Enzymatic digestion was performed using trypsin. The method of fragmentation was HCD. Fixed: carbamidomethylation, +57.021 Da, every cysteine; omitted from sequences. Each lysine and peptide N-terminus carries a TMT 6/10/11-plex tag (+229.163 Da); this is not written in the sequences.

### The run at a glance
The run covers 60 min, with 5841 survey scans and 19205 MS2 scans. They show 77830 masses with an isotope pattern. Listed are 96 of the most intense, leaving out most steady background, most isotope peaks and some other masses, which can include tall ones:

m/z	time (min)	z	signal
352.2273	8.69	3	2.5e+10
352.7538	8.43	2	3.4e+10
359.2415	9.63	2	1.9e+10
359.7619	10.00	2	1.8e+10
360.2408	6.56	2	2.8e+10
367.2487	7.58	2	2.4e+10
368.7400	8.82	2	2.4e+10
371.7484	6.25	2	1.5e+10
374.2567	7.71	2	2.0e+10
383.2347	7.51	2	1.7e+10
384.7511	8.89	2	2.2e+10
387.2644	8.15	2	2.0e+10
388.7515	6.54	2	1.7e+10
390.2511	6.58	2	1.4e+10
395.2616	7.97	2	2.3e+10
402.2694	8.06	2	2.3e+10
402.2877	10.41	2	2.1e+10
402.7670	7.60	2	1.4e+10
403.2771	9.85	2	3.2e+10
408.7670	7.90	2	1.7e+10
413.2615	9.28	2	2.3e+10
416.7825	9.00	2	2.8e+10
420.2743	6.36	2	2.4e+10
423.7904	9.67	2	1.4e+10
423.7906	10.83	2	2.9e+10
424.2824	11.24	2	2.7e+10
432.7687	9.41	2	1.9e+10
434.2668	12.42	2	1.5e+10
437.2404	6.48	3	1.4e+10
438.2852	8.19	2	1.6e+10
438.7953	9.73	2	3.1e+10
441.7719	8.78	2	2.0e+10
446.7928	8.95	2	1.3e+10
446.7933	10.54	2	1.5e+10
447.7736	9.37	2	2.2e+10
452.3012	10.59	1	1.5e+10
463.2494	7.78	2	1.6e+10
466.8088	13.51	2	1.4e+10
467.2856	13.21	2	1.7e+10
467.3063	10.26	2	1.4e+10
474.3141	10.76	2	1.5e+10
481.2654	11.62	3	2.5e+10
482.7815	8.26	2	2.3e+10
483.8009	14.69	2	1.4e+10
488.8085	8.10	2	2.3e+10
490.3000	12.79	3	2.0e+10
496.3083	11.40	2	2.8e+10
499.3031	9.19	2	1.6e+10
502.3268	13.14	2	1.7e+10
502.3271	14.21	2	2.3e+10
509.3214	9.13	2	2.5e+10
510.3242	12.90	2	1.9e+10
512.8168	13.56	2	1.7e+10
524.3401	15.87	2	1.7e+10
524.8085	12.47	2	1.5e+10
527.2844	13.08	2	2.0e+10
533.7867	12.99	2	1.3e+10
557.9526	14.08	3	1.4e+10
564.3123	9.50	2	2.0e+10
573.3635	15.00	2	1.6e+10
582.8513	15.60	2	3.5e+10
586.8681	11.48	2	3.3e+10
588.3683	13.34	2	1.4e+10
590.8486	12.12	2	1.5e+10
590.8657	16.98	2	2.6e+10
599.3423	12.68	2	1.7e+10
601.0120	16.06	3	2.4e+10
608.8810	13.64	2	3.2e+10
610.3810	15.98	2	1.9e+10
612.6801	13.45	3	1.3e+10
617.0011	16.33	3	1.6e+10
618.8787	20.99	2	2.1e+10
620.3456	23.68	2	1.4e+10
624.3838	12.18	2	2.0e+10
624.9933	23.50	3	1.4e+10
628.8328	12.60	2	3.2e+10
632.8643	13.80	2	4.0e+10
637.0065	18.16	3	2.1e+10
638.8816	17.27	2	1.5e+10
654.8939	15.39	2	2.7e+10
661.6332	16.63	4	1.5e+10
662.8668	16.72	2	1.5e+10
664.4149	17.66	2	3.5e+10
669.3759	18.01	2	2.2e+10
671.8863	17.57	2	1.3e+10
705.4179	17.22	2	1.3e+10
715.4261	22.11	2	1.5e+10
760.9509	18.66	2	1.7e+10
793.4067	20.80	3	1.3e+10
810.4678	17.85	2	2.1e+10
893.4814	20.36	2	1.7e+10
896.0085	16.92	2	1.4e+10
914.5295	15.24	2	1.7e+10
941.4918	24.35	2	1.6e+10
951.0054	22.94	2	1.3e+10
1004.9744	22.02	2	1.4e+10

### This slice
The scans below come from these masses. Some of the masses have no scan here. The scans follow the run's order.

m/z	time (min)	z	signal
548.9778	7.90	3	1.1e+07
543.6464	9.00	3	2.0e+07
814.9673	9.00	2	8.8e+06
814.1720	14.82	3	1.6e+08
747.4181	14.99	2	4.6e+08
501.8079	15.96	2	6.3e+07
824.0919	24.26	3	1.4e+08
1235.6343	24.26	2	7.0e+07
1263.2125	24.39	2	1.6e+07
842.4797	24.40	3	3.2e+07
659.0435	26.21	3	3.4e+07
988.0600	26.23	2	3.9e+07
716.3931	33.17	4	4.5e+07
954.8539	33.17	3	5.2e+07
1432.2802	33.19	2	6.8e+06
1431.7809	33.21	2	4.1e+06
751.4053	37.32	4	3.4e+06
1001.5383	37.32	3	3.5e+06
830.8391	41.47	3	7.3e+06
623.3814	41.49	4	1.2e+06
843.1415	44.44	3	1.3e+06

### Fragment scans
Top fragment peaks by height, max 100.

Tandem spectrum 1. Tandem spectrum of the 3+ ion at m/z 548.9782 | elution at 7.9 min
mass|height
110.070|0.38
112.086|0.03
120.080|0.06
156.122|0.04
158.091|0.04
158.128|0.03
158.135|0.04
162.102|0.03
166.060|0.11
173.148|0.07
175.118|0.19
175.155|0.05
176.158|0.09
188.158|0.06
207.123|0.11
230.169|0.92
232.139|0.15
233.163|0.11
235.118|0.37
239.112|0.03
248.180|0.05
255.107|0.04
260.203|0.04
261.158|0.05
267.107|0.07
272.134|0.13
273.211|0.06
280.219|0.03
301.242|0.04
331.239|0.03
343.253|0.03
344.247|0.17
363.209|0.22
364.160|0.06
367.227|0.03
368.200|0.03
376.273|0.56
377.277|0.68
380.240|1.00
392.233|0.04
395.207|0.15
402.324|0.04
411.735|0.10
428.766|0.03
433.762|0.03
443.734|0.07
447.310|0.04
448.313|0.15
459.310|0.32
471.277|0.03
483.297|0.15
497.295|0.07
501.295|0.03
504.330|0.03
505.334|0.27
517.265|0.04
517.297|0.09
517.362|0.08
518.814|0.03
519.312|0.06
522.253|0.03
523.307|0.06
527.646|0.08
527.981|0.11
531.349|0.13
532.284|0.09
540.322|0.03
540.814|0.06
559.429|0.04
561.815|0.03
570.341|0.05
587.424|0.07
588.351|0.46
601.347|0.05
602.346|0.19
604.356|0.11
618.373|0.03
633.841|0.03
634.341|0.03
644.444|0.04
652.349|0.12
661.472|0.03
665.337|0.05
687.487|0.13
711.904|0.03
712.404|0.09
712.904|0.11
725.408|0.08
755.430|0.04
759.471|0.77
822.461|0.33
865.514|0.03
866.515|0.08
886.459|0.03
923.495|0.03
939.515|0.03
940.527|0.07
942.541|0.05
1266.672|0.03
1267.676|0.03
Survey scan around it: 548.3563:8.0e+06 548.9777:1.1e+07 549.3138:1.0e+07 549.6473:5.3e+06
Identified fragments:
  376.273 y(1) +K
  523.307 y(2) +M(+15.99)
  652.349 y(3) +E
  395.207 y(4)^2 +H
  886.459 y(5) +P
  443.734 y(5)^2
  587.424 b(1) +K
  644.444 b(2) +G
  759.471 b(3) +D
  380.240 b(3)^2
  428.766 b(4)^2 +P
  497.295 b(5)^2 +H
  561.815 b(6)^2 +E
  459.310 y(2)-CH4SO
  588.351 y(3)-CH4SO
  634.341 y(3)-H2O
  725.408 y(4)-CH4SO
  363.209 y(4)-CH4SO^2
  822.461 y(5)-CH4SO
  411.735 y(5)-CH4SO^2
  559.429 a(1)
  527.646 p-CH4SO^3
  364.160 PHE internal
  110.070 Imm-H
  230.169 tag ion
  527.981 p-CH4SO^3 13C
Putative peptide: KGDPHEM(+15.99)K
Chance of being right: 99%

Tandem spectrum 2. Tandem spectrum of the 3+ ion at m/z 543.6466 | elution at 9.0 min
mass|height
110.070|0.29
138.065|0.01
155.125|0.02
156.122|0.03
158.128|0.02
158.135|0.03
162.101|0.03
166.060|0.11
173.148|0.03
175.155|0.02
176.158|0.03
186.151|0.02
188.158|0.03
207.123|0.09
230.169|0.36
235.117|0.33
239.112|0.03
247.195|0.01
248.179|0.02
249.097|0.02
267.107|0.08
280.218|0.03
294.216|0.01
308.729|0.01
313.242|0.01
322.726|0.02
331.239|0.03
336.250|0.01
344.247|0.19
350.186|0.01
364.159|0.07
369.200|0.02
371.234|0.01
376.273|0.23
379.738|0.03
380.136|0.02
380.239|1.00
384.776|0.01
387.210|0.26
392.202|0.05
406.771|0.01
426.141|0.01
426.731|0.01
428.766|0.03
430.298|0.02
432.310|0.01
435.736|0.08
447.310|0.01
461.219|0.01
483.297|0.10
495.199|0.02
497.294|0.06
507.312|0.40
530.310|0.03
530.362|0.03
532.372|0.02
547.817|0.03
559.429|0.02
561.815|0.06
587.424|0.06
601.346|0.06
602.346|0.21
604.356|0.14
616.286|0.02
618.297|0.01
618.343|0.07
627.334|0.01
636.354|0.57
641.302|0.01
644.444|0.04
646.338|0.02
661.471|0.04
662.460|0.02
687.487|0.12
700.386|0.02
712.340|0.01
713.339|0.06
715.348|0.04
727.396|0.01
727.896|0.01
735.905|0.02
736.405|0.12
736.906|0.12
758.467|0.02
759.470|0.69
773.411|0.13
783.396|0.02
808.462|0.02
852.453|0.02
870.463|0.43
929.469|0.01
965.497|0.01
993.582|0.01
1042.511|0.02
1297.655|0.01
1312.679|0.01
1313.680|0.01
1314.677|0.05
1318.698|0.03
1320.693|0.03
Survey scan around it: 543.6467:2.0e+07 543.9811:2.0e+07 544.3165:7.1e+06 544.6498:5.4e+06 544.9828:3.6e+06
Compared with scan 1, this peptide measures about 15.99 Da lighter. Recurring here: that scan's b(1), b(2), b(3), b(3)^2, b(4)^2, b(5)^2, b(6)^2 and y(1). Moved by the same mass, divided by the ion's charge: that scan's y(2) to 507.312, y(3) to 636.354, y(4)^2 to 387.210, y(5) to 870.463, y(5)^2 to 435.736.
Identified fragments:
  376.273 y(1) +K
  507.312 y(2) +M
  636.354 y(3) +E
  773.411 y(4) +H
  387.210 y(4)^2
  870.463 y(5) +P
  435.736 y(5)^2
  1042.511 y(7) +GD
  587.424 b(1) +K
  294.216 b(1)^2
  644.444 b(2) +G
  322.726 b(2)^2
  759.470 b(3) +D
  380.239 b(3)^2
  428.766 b(4)^2 +P
  993.582 b(5) +H
  497.294 b(5)^2
  561.815 b(6)^2 +E
  627.334 b(7)^2 +M
  618.343 y(3)-H2O
  852.453 y(5)-H2O
  426.731 y(5)-H2O^2
  371.234 b(3)-H2O^2
  559.429 a(1)
  207.123 PH-CO internal
  235.117 PH internal
  239.112 HE-CO internal
  249.097 HE-H2O internal
  267.107 HE internal
  364.159 PHE internal
  495.199 PHEM internal
  110.070 Imm-H
  230.169 tag ion
Putative peptide: KGDPHEMK
Chance of being right: 99%

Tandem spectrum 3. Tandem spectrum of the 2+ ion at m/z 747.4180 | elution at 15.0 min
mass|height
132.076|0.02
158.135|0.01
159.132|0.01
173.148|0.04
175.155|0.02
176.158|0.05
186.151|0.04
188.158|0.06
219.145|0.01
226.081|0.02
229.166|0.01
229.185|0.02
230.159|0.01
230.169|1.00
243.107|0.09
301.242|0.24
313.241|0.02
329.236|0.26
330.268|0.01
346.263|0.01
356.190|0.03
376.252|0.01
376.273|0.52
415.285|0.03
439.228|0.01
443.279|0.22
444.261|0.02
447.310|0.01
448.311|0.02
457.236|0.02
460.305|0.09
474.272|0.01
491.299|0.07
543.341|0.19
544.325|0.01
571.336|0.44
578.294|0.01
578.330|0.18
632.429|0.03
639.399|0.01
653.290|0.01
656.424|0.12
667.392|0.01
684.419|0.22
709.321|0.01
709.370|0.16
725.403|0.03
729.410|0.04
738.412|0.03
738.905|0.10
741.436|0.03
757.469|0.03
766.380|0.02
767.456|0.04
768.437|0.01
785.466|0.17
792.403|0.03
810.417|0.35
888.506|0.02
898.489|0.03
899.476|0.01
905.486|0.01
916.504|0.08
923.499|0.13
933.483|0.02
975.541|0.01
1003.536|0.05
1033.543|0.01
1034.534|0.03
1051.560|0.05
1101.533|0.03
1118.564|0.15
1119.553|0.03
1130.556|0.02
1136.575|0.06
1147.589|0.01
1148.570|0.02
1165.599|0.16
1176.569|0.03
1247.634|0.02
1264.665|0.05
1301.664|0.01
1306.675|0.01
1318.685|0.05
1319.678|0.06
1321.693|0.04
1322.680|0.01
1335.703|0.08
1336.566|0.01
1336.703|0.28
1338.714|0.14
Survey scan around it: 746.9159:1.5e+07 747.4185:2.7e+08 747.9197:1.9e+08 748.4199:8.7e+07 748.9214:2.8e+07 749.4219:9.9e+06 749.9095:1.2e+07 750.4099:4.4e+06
Identified fragments:
  376.273 y(1) +K
  491.299 y(2) +D
  578.330 y(3) +S
  709.370 y(4) +M
  810.417 y(5) +T
  923.499 y(6) +I
  1051.560 y(7) +Q
  1165.599 y(8) +N
  329.236 b(1) +V
  443.279 b(2) +N
  571.336 b(3) +Q
  684.419 b(4) +I
  785.466 b(5) +T
  916.504 b(6) +M
  1003.536 b(7) +S
  1118.564 b(8) +D
  474.272 y(2)-NH3
  792.403 y(5)-H2O
  905.486 y(6)-H2O
  1033.543 y(7)-H2O
  1034.534 y(7)-NH3
  1147.589 y(8)-H2O
  1148.570 y(8)-NH3
  667.392 b(4)-NH3
  767.456 b(5)-H2O
  768.437 b(5)-NH3
  898.489 b(6)-H2O
  899.476 b(6)-NH3
  1101.533 b(8)-NH3
  301.242 a(1)
  415.285 a(2)
  543.341 a(3)
  656.424 a(4)
  757.469 a(5)
  888.506 a(6)
  975.541 a(7)
  738.412 p-H2O^2
  738.905 p-NH3^2
  243.107 NQ internal
  356.190 NQI internal
  457.236 NQIT internal
  230.169 tag ion
Putative peptide: VNQITMSDK
Chance of being right: 99%

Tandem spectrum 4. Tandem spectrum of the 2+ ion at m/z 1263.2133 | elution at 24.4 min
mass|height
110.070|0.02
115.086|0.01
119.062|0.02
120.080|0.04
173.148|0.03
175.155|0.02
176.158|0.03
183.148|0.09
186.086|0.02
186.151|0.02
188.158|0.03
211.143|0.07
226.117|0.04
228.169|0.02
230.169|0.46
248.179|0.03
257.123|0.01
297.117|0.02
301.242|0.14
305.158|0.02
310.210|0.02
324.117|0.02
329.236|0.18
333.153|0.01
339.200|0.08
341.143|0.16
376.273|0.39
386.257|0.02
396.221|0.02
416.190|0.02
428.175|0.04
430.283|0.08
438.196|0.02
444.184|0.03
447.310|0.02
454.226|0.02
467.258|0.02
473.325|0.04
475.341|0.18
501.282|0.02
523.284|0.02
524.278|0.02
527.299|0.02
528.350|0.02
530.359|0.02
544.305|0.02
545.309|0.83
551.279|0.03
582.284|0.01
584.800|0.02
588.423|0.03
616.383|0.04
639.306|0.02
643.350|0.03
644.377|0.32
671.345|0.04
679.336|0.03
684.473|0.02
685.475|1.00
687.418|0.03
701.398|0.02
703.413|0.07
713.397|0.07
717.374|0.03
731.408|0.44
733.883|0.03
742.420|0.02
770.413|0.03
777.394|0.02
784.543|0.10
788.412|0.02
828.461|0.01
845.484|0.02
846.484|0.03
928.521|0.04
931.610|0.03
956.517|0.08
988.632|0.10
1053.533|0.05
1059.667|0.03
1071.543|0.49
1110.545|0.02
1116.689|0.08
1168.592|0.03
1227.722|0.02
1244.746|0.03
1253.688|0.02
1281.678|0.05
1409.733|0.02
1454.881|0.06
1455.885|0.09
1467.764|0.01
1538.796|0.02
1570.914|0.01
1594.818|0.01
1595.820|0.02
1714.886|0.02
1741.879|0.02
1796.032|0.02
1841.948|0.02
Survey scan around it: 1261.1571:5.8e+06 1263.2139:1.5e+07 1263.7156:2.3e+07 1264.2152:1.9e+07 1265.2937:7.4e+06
Identified fragments:
  376.273 y(1) +K
  475.341 y(2) +V
  588.423 y(3) +L
  685.475 y(4) +P
  784.543 y(5) +V
  931.610 y(6) +F
  988.632 y(7) +G
  1059.667 y(8) +A
  1116.689 y(9) +G
  1244.746 y(10) +Q
  1454.881 y(12) +PI
  329.236 b(1) +V
  430.283 b(2) +T
  545.309 b(3) +D
  644.377 b(4) +V
  731.408 b(5) +S
  828.461 b(6) +P
  956.517 b(7) +Q
  1071.543 b(8) +D
  1168.592 b(9) +P
  1281.678 b(10) +I
  1409.733 b(11) +Q
  1594.818 b(14) +GAG
  1741.879 b(15) +F
  1227.722 y(10)-NH3
  527.299 b(3)-H2O
  713.397 b(5)-H2O
  1053.533 b(8)-H2O
  301.242 a(1)
  616.383 a(4)
  703.413 a(5)
  928.521 a(7)
  1253.688 a(10)
  183.148 PI-CO internal
  186.086 QG internal
  211.143 PI internal
  226.117 PQ internal
  257.123 QGA internal
  310.210 VPL internal
  333.153 GAGF internal
  339.200 PIQ internal
  341.143 PQD internal
  396.221 PIQG internal
  428.175 SPQD internal
  438.196 PQDP internal
  454.226 QDPI internal
  467.258 PIQGA internal
  524.278 PIQGAG internal
  551.279 PQDPI internal
  679.336 PQDPIQ internal
  120.080 Imm-F
  230.169 tag ion
  1455.885 y(12) 13C
  1595.820 b(14) 13C
Putative peptide: VTDVSPQDPIQGAGFVPLVK
Chance of being right: 99%

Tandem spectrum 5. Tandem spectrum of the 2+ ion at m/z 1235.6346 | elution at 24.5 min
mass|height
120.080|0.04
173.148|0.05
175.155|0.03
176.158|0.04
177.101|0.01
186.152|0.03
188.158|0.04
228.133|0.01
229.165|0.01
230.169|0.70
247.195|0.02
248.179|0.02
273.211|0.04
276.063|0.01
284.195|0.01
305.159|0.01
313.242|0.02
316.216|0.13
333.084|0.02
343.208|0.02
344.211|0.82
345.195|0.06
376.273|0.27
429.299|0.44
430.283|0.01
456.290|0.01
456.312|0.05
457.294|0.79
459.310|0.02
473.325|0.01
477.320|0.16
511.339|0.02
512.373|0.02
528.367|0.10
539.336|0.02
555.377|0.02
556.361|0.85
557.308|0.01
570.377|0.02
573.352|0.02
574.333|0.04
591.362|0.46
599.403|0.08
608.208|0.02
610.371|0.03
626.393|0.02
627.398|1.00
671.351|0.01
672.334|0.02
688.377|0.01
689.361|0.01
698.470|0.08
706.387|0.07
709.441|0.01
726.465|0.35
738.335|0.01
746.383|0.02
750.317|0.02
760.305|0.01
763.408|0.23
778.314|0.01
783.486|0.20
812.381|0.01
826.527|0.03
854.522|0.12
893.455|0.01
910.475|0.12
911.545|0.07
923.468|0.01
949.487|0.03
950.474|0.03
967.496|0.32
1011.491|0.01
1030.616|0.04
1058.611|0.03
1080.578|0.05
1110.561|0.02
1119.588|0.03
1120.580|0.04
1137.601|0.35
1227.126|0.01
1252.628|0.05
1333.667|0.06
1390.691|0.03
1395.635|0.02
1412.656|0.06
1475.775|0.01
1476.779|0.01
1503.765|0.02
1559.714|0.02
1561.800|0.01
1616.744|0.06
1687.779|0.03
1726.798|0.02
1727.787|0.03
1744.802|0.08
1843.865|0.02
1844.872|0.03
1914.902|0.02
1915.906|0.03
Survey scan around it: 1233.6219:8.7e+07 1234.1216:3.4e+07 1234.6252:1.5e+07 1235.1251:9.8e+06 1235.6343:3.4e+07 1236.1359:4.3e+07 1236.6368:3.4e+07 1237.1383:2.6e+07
Identified fragments:
  376.273 y(1) +K
  477.320 y(2) +T
  591.362 y(3) +N
  706.387 y(4) +D
  763.408 y(5) +G
  910.475 y(6) +F
  967.496 y(7) +G
  1080.578 y(8) +L
  1137.601 y(9) +G
  1252.628 y(10) +D
  1412.656 y(11) +C
  1559.714 y(12) +F
  1616.744 y(13) +G
  1687.779 y(14) +A
  1744.802 y(15) +G
  1843.865 y(16) +V
  1914.902 y(17) +A
  344.211 b(1) +N
  457.294 b(2) +I
  556.361 b(3) +V
  627.398 b(4) +A
  726.465 b(5) +V
  783.486 b(6) +G
  854.522 b(7) +A
  911.545 b(8) +G
  1058.611 b(9) +F
  1333.667 b(11) +CD
  1390.691 b(12) +G
  1503.765 b(13) +L
  459.310 y(2)-H2O
  573.352 y(3)-H2O
  574.333 y(3)-NH3
  688.377 y(4)-H2O
  689.361 y(4)-NH3
  746.383 y(5)-NH3
  893.455 y(6)-NH3
  949.487 y(7)-H2O
  950.474 y(7)-NH3
  1119.588 y(9)-H2O
  1120.580 y(9)-NH3
  1395.635 y(11)-NH3
  1726.798 y(15)-H2O
  1727.787 y(15)-NH3
  539.336 b(3)-NH3
  610.371 b(4)-NH3
  709.441 b(5)-NH3
  316.216 a(1)
  429.299 a(2)
  528.367 a(3)
  599.403 a(4)
  698.470 a(5)
  826.527 a(7)
  1030.616 a(9)
  1475.775 a(13)
  1227.126 p-NH3^2
  228.133 AVG internal
  276.063 CD internal
  284.195 IVA internal
  333.084 CDG internal
  120.080 Imm-F
  230.169 tag ion
  1476.779 a(13) 13C
  1844.872 y(16) 13C
  1915.906 y(17) 13C
Putative peptide: NIVAVGAGFCDGLGFGDNTK
Chance of being right: 99%

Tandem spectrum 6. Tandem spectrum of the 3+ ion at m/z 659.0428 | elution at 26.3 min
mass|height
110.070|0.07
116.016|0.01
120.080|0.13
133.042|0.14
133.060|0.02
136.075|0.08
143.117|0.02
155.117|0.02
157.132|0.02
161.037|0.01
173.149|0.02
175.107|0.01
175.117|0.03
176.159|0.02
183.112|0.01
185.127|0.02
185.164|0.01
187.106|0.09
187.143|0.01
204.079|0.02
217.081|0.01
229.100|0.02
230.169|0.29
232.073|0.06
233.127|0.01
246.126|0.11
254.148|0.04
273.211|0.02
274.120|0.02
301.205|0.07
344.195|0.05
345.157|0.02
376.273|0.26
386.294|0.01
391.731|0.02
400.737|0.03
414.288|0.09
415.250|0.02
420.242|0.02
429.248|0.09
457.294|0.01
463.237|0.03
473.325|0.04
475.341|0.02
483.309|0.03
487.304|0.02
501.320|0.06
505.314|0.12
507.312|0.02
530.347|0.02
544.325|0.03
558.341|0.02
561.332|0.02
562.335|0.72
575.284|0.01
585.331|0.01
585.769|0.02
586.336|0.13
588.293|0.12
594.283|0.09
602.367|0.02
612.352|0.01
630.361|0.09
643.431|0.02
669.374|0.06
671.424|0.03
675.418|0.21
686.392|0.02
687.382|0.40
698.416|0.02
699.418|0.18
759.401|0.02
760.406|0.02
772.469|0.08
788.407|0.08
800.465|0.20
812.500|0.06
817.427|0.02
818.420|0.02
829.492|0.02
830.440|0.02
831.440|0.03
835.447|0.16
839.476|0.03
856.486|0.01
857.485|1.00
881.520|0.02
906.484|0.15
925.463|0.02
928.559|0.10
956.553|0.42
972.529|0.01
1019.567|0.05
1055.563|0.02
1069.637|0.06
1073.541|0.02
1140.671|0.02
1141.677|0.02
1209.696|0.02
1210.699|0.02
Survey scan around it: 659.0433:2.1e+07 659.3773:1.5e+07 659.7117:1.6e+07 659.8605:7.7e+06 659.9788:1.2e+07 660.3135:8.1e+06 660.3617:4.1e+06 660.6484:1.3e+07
Identified fragments:
  376.273 y(1) +K
  505.314 y(2) +E
  562.335 y(3) +G
  675.418 y(4) +I
  835.447 y(5) +C
  906.484 y(6) +A
  1019.567 y(7) +I
  301.205 b(1) +A
  414.288 b(2) +L
  501.320 b(3) +S
  630.361 b(4) +E
  687.382 b(5) +G
  800.465 b(6) +L
  857.485 b(7) +G
  956.553 b(8) +V
  1069.637 b(9) +I
  1140.671 b(10) +A
  487.304 y(2)-H2O
  544.325 y(3)-H2O
  818.420 y(5)-NH3
  483.309 b(3)-H2O
  612.352 b(4)-H2O
  669.374 b(5)-H2O
  839.476 b(7)-H2O
  273.211 a(1)
  386.294 a(2)
  473.325 a(3)
  602.367 a(4)
  772.469 a(6)
  829.492 a(7)
  928.559 a(8)
  157.132 IA-CO internal
  185.127 IA internal
  204.079 AC-CO internal
  217.081 SE internal
  232.073 AC internal
  246.126 CI-CO internal
  274.120 CI internal
  345.157 IAC internal
  133.042 Imm-C(cam)
  230.169 tag ion
  1141.677 b(10) 13C
Putative peptide: ALSEGLGVIACIGEK
Chance of being right: 99%

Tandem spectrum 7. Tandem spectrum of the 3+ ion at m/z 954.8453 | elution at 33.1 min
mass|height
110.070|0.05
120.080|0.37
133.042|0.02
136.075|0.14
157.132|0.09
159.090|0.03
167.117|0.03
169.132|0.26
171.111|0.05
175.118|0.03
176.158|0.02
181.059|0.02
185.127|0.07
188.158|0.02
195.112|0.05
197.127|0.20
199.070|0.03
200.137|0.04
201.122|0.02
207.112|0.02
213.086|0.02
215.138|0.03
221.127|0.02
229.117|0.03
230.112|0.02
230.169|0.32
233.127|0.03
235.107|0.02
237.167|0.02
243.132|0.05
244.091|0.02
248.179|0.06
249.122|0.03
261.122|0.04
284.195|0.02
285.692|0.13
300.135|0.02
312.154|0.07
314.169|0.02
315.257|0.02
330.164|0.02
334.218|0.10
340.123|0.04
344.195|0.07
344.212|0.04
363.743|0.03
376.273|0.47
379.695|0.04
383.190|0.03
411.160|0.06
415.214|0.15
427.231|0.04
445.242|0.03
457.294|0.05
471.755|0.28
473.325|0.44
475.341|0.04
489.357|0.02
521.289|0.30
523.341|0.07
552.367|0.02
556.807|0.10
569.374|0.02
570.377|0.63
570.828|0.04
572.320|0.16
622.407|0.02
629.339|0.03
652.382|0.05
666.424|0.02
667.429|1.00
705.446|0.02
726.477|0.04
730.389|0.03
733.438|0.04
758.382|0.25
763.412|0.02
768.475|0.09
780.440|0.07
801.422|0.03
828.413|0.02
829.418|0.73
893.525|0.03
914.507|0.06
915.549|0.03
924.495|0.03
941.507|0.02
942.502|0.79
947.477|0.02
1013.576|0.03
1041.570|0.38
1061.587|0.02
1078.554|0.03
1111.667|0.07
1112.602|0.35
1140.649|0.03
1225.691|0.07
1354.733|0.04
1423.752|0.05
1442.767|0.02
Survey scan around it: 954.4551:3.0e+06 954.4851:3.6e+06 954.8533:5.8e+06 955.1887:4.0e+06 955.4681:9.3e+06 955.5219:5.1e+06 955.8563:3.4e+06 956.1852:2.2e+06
Identified fragments:
  376.273 y(1) +K
  473.325 y(2) +P
  237.167 y(2)^2
  570.377 y(3) +P
  285.692 y(3)^2
  667.429 y(4) +P
  334.218 y(4)^2
  768.475 y(5) +T
  915.549 y(6) +F
  1111.667 y(8) +PV
  344.212 b(1) +N
  457.294 b(2) +I
  572.320 b(3) +D
  629.339 b(4) +G
  758.382 b(5) +E
  829.418 b(6) +A
  942.502 b(7) +L
  1041.570 b(8) +V
  1112.602 b(9) +A
  1225.691 b(10) +I
  1354.733 b(11) +E
  552.367 y(3)-H2O
  924.495 b(7)-H2O
  1423.752 b(12)-H2O
  730.389 a(5)
  801.422 a(6)
  914.507 a(7)
  1013.576 a(8)
  157.132 AL-CO internal
  167.117 PP-CO internal
  169.132 PV-CO internal
  171.111 VA internal
  185.127 AL internal
  195.112 PP internal
  197.127 PV internal
  201.122 ID-CO internal
  207.112 SF-CO internal
  215.138 IE-CO internal
  221.127 FT-CO internal
  229.117 ID internal
  233.127 YP-CO internal
  235.107 SF internal
  243.132 IE internal
  249.122 FT internal
  261.122 YP internal
  284.195 ALV internal
  312.154 IES-H2O internal
  314.169 EAL internal
  330.164 IES internal
  344.195 PVF internal
  445.242 PVFT internal
  120.080 Imm-F
  136.075 Imm-Y
  230.169 tag ion
Putative peptide: NIDGEALVAIESFYPVFTPPPK
Chance of being right: 90%

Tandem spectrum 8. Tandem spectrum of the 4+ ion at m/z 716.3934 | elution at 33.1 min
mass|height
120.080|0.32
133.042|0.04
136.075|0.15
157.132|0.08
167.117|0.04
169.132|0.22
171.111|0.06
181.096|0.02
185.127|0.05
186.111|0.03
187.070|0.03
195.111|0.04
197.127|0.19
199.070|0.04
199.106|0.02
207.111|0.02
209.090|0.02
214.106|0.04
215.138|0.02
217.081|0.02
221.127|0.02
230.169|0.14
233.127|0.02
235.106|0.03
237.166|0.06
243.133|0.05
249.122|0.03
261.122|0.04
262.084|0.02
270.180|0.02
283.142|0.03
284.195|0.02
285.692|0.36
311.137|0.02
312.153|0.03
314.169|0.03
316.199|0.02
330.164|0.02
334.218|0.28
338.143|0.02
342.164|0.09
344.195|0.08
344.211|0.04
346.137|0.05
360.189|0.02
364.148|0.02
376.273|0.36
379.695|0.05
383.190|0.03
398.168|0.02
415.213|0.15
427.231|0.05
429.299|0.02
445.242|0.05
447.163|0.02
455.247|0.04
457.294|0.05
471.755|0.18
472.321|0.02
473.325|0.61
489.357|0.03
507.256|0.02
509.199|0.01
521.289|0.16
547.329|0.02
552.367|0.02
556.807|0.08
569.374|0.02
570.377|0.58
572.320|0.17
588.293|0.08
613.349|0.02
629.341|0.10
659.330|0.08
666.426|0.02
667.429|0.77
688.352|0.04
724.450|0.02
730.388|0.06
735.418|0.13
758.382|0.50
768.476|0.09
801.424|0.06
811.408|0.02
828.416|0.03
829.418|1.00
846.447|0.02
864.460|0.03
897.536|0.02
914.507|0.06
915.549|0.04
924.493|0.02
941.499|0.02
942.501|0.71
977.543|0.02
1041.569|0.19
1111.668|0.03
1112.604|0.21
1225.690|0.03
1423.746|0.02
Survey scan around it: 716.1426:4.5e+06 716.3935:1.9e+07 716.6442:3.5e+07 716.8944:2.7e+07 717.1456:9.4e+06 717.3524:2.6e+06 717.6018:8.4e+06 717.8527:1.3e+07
Same neutral mass as scan 7, in a different charge state and at about the same time. Shared peaks include scan 7's y(2)^2, y(3), y(3)^2, y(4), y(4)^2, y(5), y(6) and y(8).
Identified fragments:
  376.273 y(1) +K
  473.325 y(2) +P
  237.166 y(2)^2
  570.377 y(3) +P
  285.692 y(3)^2
  667.429 y(4) +P
  334.218 y(4)^2
  768.476 y(5) +T
  915.549 y(6) +F
  1111.668 y(8) +PV
  344.211 b(1) +N
  457.294 b(2) +I
  572.320 b(3) +D
  629.341 b(4) +G
  758.382 b(5) +E
  829.418 b(6) +A
  942.501 b(7) +L
  1041.569 b(8) +V
  1112.604 b(9) +A
  1225.690 b(10) +I
  552.367 y(3)-H2O
  897.536 y(6)-H2O
  547.329 y(8)-H2O^2
  811.408 b(6)-H2O
  924.493 b(7)-H2O
  1423.746 b(12)-H2O
  429.299 a(2)
  730.388 a(5)
  801.424 a(6)
  914.507 a(7)
  157.132 AL-CO internal
  167.117 PP-CO internal
  169.132 PV-CO internal
  171.111 VA internal
  181.096 TP-H2O internal
  185.127 AL internal
  187.070 GE internal
  195.111 PP internal
  197.127 PV internal
  199.070 ES-H2O internal
  199.106 TP internal
  207.111 SF-CO internal
  215.138 IE-CO internal
  217.081 ES internal
  221.127 FT-CO internal
  233.127 YP-CO internal
  235.106 SF internal
  243.133 IE internal
  249.122 FT internal
  261.122 YP internal
  283.142 FY-CO internal
  284.195 ALV internal
  311.137 FY internal
  312.153 IES-H2O internal
  314.169 EAL internal
  330.164 IES internal
  344.195 PVF internal
  346.137 ESF-H2O internal
  360.189 YPV internal
  364.148 ESF internal
  398.168 SFY internal
  445.242 PVFT internal
  507.256 FYPV internal
  120.080 Imm-F
  136.075 Imm-Y
  230.169 tag ion
Putative peptide: NIDGEALVAIESFYPVFTPPPK
Chance of being right: 99%

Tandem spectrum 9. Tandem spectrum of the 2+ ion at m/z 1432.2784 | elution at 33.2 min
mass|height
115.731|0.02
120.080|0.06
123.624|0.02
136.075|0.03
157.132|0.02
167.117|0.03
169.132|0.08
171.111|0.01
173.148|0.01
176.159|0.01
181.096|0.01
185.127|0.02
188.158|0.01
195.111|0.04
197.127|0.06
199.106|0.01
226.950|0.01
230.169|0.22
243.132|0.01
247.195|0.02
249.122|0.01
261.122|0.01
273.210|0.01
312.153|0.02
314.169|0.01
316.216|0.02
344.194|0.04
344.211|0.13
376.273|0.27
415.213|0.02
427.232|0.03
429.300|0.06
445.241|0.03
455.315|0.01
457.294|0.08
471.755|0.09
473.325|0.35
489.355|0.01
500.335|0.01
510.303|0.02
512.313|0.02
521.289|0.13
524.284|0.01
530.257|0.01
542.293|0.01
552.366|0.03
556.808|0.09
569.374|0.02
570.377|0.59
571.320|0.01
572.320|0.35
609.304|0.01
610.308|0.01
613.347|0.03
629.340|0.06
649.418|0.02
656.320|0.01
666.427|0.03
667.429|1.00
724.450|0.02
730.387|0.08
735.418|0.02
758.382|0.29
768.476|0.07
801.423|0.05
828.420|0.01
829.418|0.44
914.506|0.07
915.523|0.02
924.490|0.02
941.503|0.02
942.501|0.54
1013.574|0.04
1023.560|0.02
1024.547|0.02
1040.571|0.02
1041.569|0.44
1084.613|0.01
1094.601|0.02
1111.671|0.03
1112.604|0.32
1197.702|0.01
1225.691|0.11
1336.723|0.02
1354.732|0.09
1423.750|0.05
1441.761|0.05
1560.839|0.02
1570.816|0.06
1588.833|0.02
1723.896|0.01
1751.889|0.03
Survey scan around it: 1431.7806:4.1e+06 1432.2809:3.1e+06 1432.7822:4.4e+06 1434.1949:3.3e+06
Identified fragments:
  376.273 y(1) +K
  473.325 y(2) +P
  570.377 y(3) +P
  667.429 y(4) +P
  768.476 y(5) +T
  1111.671 y(8) +PVF
  344.211 b(1) +N
  457.294 b(2) +I
  572.320 b(3) +D
  629.340 b(4) +G
  758.382 b(5) +E
  829.418 b(6) +A
  942.501 b(7) +L
  1041.569 b(8) +V
  1112.604 b(9) +A
  1225.691 b(10) +I
  1354.732 b(11) +E
  1441.761 b(12) +S
  1588.833 b(13) +F
  1751.889 b(14) +Y
  455.315 y(2)-H2O
  552.366 y(3)-H2O
  649.418 y(4)-H2O
  924.490 b(7)-H2O
  1023.560 b(8)-H2O
  1024.547 b(8)-NH3
  1094.601 b(9)-H2O
  1336.723 b(11)-H2O
  1423.750 b(12)-H2O
  1570.816 b(13)-H2O
  316.216 a(1)
  429.300 a(2)
  730.387 a(5)
  801.423 a(6)
  914.506 a(7)
  1013.574 a(8)
  1084.613 a(9)
  1197.702 a(10)
  1560.839 a(13)
  1723.896 a(14)
  157.132 AL-CO internal
  167.117 PP-CO internal
  169.132 PV-CO internal
  171.111 VA internal
  181.096 TP-H2O internal
  185.127 AL internal
  195.111 PP internal
  197.127 PV internal
  199.106 TP internal
  243.132 IE internal
  249.122 FT internal
  261.122 YP internal
  314.169 EAL internal
  344.194 PVF internal
  445.241 PVFT internal
  542.293 PVFTP internal
  120.080 Imm-F
  136.075 Imm-Y
  230.169 tag ion
Putative peptide: NIDGEALVAIESFYPVFTPPPK with an M+1 precursor
Chance of being right: 99%

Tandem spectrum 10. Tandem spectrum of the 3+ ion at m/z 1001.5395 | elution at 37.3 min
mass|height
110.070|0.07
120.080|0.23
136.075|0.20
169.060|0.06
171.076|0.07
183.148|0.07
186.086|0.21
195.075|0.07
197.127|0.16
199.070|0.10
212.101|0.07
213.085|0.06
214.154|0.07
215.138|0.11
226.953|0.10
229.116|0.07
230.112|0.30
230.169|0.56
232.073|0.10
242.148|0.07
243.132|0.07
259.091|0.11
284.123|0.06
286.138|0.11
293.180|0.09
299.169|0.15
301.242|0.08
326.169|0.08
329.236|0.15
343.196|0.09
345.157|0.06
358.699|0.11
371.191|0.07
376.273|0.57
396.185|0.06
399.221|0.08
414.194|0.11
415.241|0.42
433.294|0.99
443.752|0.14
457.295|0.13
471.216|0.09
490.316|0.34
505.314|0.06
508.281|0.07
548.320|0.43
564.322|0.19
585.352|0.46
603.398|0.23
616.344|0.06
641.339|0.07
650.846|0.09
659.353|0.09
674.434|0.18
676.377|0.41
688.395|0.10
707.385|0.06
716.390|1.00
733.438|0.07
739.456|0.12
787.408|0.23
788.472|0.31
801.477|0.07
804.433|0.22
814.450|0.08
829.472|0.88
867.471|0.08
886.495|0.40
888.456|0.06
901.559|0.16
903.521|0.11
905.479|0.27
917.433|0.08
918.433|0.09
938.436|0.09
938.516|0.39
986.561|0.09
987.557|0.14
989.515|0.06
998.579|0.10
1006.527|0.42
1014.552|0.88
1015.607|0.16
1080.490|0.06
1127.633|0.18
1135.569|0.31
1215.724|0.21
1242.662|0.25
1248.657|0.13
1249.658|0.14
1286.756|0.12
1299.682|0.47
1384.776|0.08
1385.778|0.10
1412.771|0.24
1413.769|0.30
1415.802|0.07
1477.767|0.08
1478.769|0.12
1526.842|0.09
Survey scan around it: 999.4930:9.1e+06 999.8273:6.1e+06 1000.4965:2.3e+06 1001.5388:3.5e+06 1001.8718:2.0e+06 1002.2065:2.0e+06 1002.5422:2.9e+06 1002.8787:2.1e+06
Identified fragments:
  376.273 y(1) +K
  433.294 y(2) +G
  548.320 y(3) +D
  676.377 y(4) +Q
  804.433 y(5) +Q
  905.479 y(6) +T
  1006.527 y(7) +T
  1135.569 y(8) +E
  1248.657 y(9) +L
  1477.767 y(11) +TQ
  329.236 b(1) +V
  457.295 b(2) +Q
  585.352 b(3) +Q
  716.390 b(4) +M
  829.472 b(5) +I
  886.495 b(6) +G
  1014.552 b(7) +Q
  1127.633 b(8) +I
  1242.662 b(9) +D
  1299.682 b(10) +G
  1412.771 b(11) +L
  659.353 y(4)-NH3
  787.408 y(5)-NH3
  888.456 y(6)-NH3
  301.242 a(1)
  688.395 a(4)
  801.477 a(5)
  986.561 a(7)
  1384.776 a(11)
  186.086 GQ internal
  197.127 IT-H2O internal
  212.101 TQ-H2O internal
  214.154 QI-CO internal
  215.138 IT internal
  229.116 ID internal
  230.112 TQ internal
  242.148 QI internal
  243.132 LE internal
  286.138 IDG internal
  299.169 IGQ internal
  343.196 ITQ internal
  371.191 QLE internal
  399.221 IDGL internal
  414.194 GQID internal
  230.169 tag ion
  1249.658 y(9) 13C
  1385.778 a(11) 13C
  1413.769 b(11) 13C
  1478.769 y(11) 13C
Putative peptide: VQQMIGQIDGLITQLETTQQDGK
Chance of being right: 99%

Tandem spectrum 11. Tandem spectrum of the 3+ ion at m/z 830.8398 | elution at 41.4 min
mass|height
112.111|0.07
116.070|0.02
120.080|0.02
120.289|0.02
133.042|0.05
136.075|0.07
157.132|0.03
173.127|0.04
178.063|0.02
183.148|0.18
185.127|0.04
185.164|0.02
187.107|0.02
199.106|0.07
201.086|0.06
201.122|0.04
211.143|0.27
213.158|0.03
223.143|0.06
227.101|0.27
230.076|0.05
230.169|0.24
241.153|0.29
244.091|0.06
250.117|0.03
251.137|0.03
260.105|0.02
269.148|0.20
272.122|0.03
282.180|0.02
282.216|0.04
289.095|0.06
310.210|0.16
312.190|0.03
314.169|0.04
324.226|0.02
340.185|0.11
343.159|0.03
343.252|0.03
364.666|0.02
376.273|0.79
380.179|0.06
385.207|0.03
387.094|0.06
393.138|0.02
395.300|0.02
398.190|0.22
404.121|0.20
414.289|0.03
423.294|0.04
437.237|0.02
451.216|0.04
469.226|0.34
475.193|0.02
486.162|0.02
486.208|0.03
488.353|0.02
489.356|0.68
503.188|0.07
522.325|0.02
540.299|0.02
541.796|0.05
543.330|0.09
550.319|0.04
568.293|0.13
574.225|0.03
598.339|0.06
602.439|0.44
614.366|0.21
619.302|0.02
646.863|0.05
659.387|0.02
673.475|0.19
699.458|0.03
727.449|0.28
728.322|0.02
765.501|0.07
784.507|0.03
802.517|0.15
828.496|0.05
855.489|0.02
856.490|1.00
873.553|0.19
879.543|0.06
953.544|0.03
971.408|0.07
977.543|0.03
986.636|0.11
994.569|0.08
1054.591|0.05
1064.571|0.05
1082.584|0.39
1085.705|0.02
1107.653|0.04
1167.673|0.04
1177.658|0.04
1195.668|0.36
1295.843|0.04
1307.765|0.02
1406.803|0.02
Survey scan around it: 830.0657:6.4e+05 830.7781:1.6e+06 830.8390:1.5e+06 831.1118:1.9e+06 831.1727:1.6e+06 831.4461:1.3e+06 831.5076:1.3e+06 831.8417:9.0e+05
Identified fragments:
  376.273 y(1) +K
  489.356 y(2) +L
  602.439 y(3) +I
  673.475 y(4) +A
  802.517 y(5) +E
  873.553 y(6) +A
  986.636 y(7) +L
  1085.705 y(8) +V
  1295.843 y(10) +PL
  343.252 b(1) +L
  414.289 b(2) +A
  543.330 b(3) +E
  614.366 b(4) +A
  727.449 b(5) +L
  856.490 b(6) +E
  953.544 b(7) +P
  1082.584 b(8) +E
  1195.668 b(9) +L
  784.507 y(5)-H2O
  1064.571 b(8)-H2O
  1177.658 b(9)-H2O
  699.458 a(5)
  828.496 a(6)
  1054.591 a(8)
  1167.673 a(9)
  157.132 AL-CO internal
  183.148 LP-CO internal
  185.127 AL internal
  185.164 LV-CO internal
  199.106 EP-CO internal
  201.086 AE internal
  211.143 LP internal
  213.158 LV internal
  227.101 EP internal
  272.122 AEA internal
  310.210 PLV internal
  314.169 EAL internal
  324.226 LPL internal
  340.185 LEP internal
  385.207 AEAL internal
  423.294 LPLV internal
  437.237 PELP internal
  469.226 LEPE internal
  550.319 PELPL internal
  230.169 tag ion
Putative peptide: LAEALEPELPLVLAEAILK
Chance of being right: 99%

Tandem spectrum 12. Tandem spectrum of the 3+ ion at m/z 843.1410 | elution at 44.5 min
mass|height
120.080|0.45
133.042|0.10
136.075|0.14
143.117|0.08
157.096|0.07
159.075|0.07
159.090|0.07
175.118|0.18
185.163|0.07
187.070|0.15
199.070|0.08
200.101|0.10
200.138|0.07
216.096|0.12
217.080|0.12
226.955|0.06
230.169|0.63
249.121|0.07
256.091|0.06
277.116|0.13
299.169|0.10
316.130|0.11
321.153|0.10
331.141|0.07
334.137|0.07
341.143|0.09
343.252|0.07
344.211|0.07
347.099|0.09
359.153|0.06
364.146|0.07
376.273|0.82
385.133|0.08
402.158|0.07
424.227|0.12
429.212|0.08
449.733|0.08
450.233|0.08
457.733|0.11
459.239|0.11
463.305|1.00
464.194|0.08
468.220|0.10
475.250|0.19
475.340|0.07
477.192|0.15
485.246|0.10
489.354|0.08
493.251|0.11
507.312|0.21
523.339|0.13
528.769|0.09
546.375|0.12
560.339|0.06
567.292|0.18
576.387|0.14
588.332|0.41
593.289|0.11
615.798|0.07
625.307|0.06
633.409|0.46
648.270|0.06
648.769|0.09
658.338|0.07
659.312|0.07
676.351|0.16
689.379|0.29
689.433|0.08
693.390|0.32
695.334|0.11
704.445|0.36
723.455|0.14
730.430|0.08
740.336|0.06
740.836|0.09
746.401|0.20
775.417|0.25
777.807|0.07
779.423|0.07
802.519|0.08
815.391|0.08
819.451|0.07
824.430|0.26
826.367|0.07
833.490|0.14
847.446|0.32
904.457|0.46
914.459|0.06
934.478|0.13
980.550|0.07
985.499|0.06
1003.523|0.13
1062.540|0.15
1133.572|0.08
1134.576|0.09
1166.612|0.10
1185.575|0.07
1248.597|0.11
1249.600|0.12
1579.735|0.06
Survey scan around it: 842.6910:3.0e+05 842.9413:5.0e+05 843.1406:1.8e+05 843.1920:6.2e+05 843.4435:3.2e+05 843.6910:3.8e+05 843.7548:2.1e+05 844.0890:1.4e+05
Identified fragments:
  376.273 y(1) +K
  475.340 y(2) +V
  546.375 y(3) +A
  815.391 b(5)
  914.459 b(6) +V
  985.499 b(7) +A
  1185.575 b(9) +AE
  230.169 tag ion
Putative peptide: ETPEEVAAEVLAEVITAAVK
Chance of being right: 90%

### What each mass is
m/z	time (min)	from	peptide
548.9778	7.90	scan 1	KGDPHEM(+15.99)K
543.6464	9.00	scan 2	KGDPHEMK
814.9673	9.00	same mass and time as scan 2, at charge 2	KGDPHEMK
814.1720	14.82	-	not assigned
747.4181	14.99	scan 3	VNQITMSDK
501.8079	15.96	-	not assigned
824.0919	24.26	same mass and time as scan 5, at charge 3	NIVAVGAGFCDGLGFGDNTK
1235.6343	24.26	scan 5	NIVAVGAGFCDGLGFGDNTK
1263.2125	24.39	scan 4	VTDVSPQDPIQGAGFVPLVK
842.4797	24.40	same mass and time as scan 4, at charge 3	VTDVSPQDPIQGAGFVPLVK
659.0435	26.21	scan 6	ALSEGLGVIACIGEK
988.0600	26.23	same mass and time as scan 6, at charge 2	ALSEGLGVIACIGEK
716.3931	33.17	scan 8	NIDGEALVAIESFYPVFTPPPK
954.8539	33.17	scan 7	NIDGEALVAIESFYPVFTPPPK
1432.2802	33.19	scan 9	NIDGEALVAIESFYPVFTPPPK with an M+1 precursor
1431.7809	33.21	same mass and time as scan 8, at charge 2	NIDGEALVAIESFYPVFTPPPK
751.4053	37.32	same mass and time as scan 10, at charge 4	VQQMIGQIDGLITQLETTQQDGK
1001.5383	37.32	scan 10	VQQMIGQIDGLITQLETTQQDGK
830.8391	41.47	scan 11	LAEALEPELPLVLAEAILK
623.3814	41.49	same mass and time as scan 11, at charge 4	LAEALEPELPLVLAEAILK
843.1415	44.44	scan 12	ETPEEVAAEVLAEVITAAVK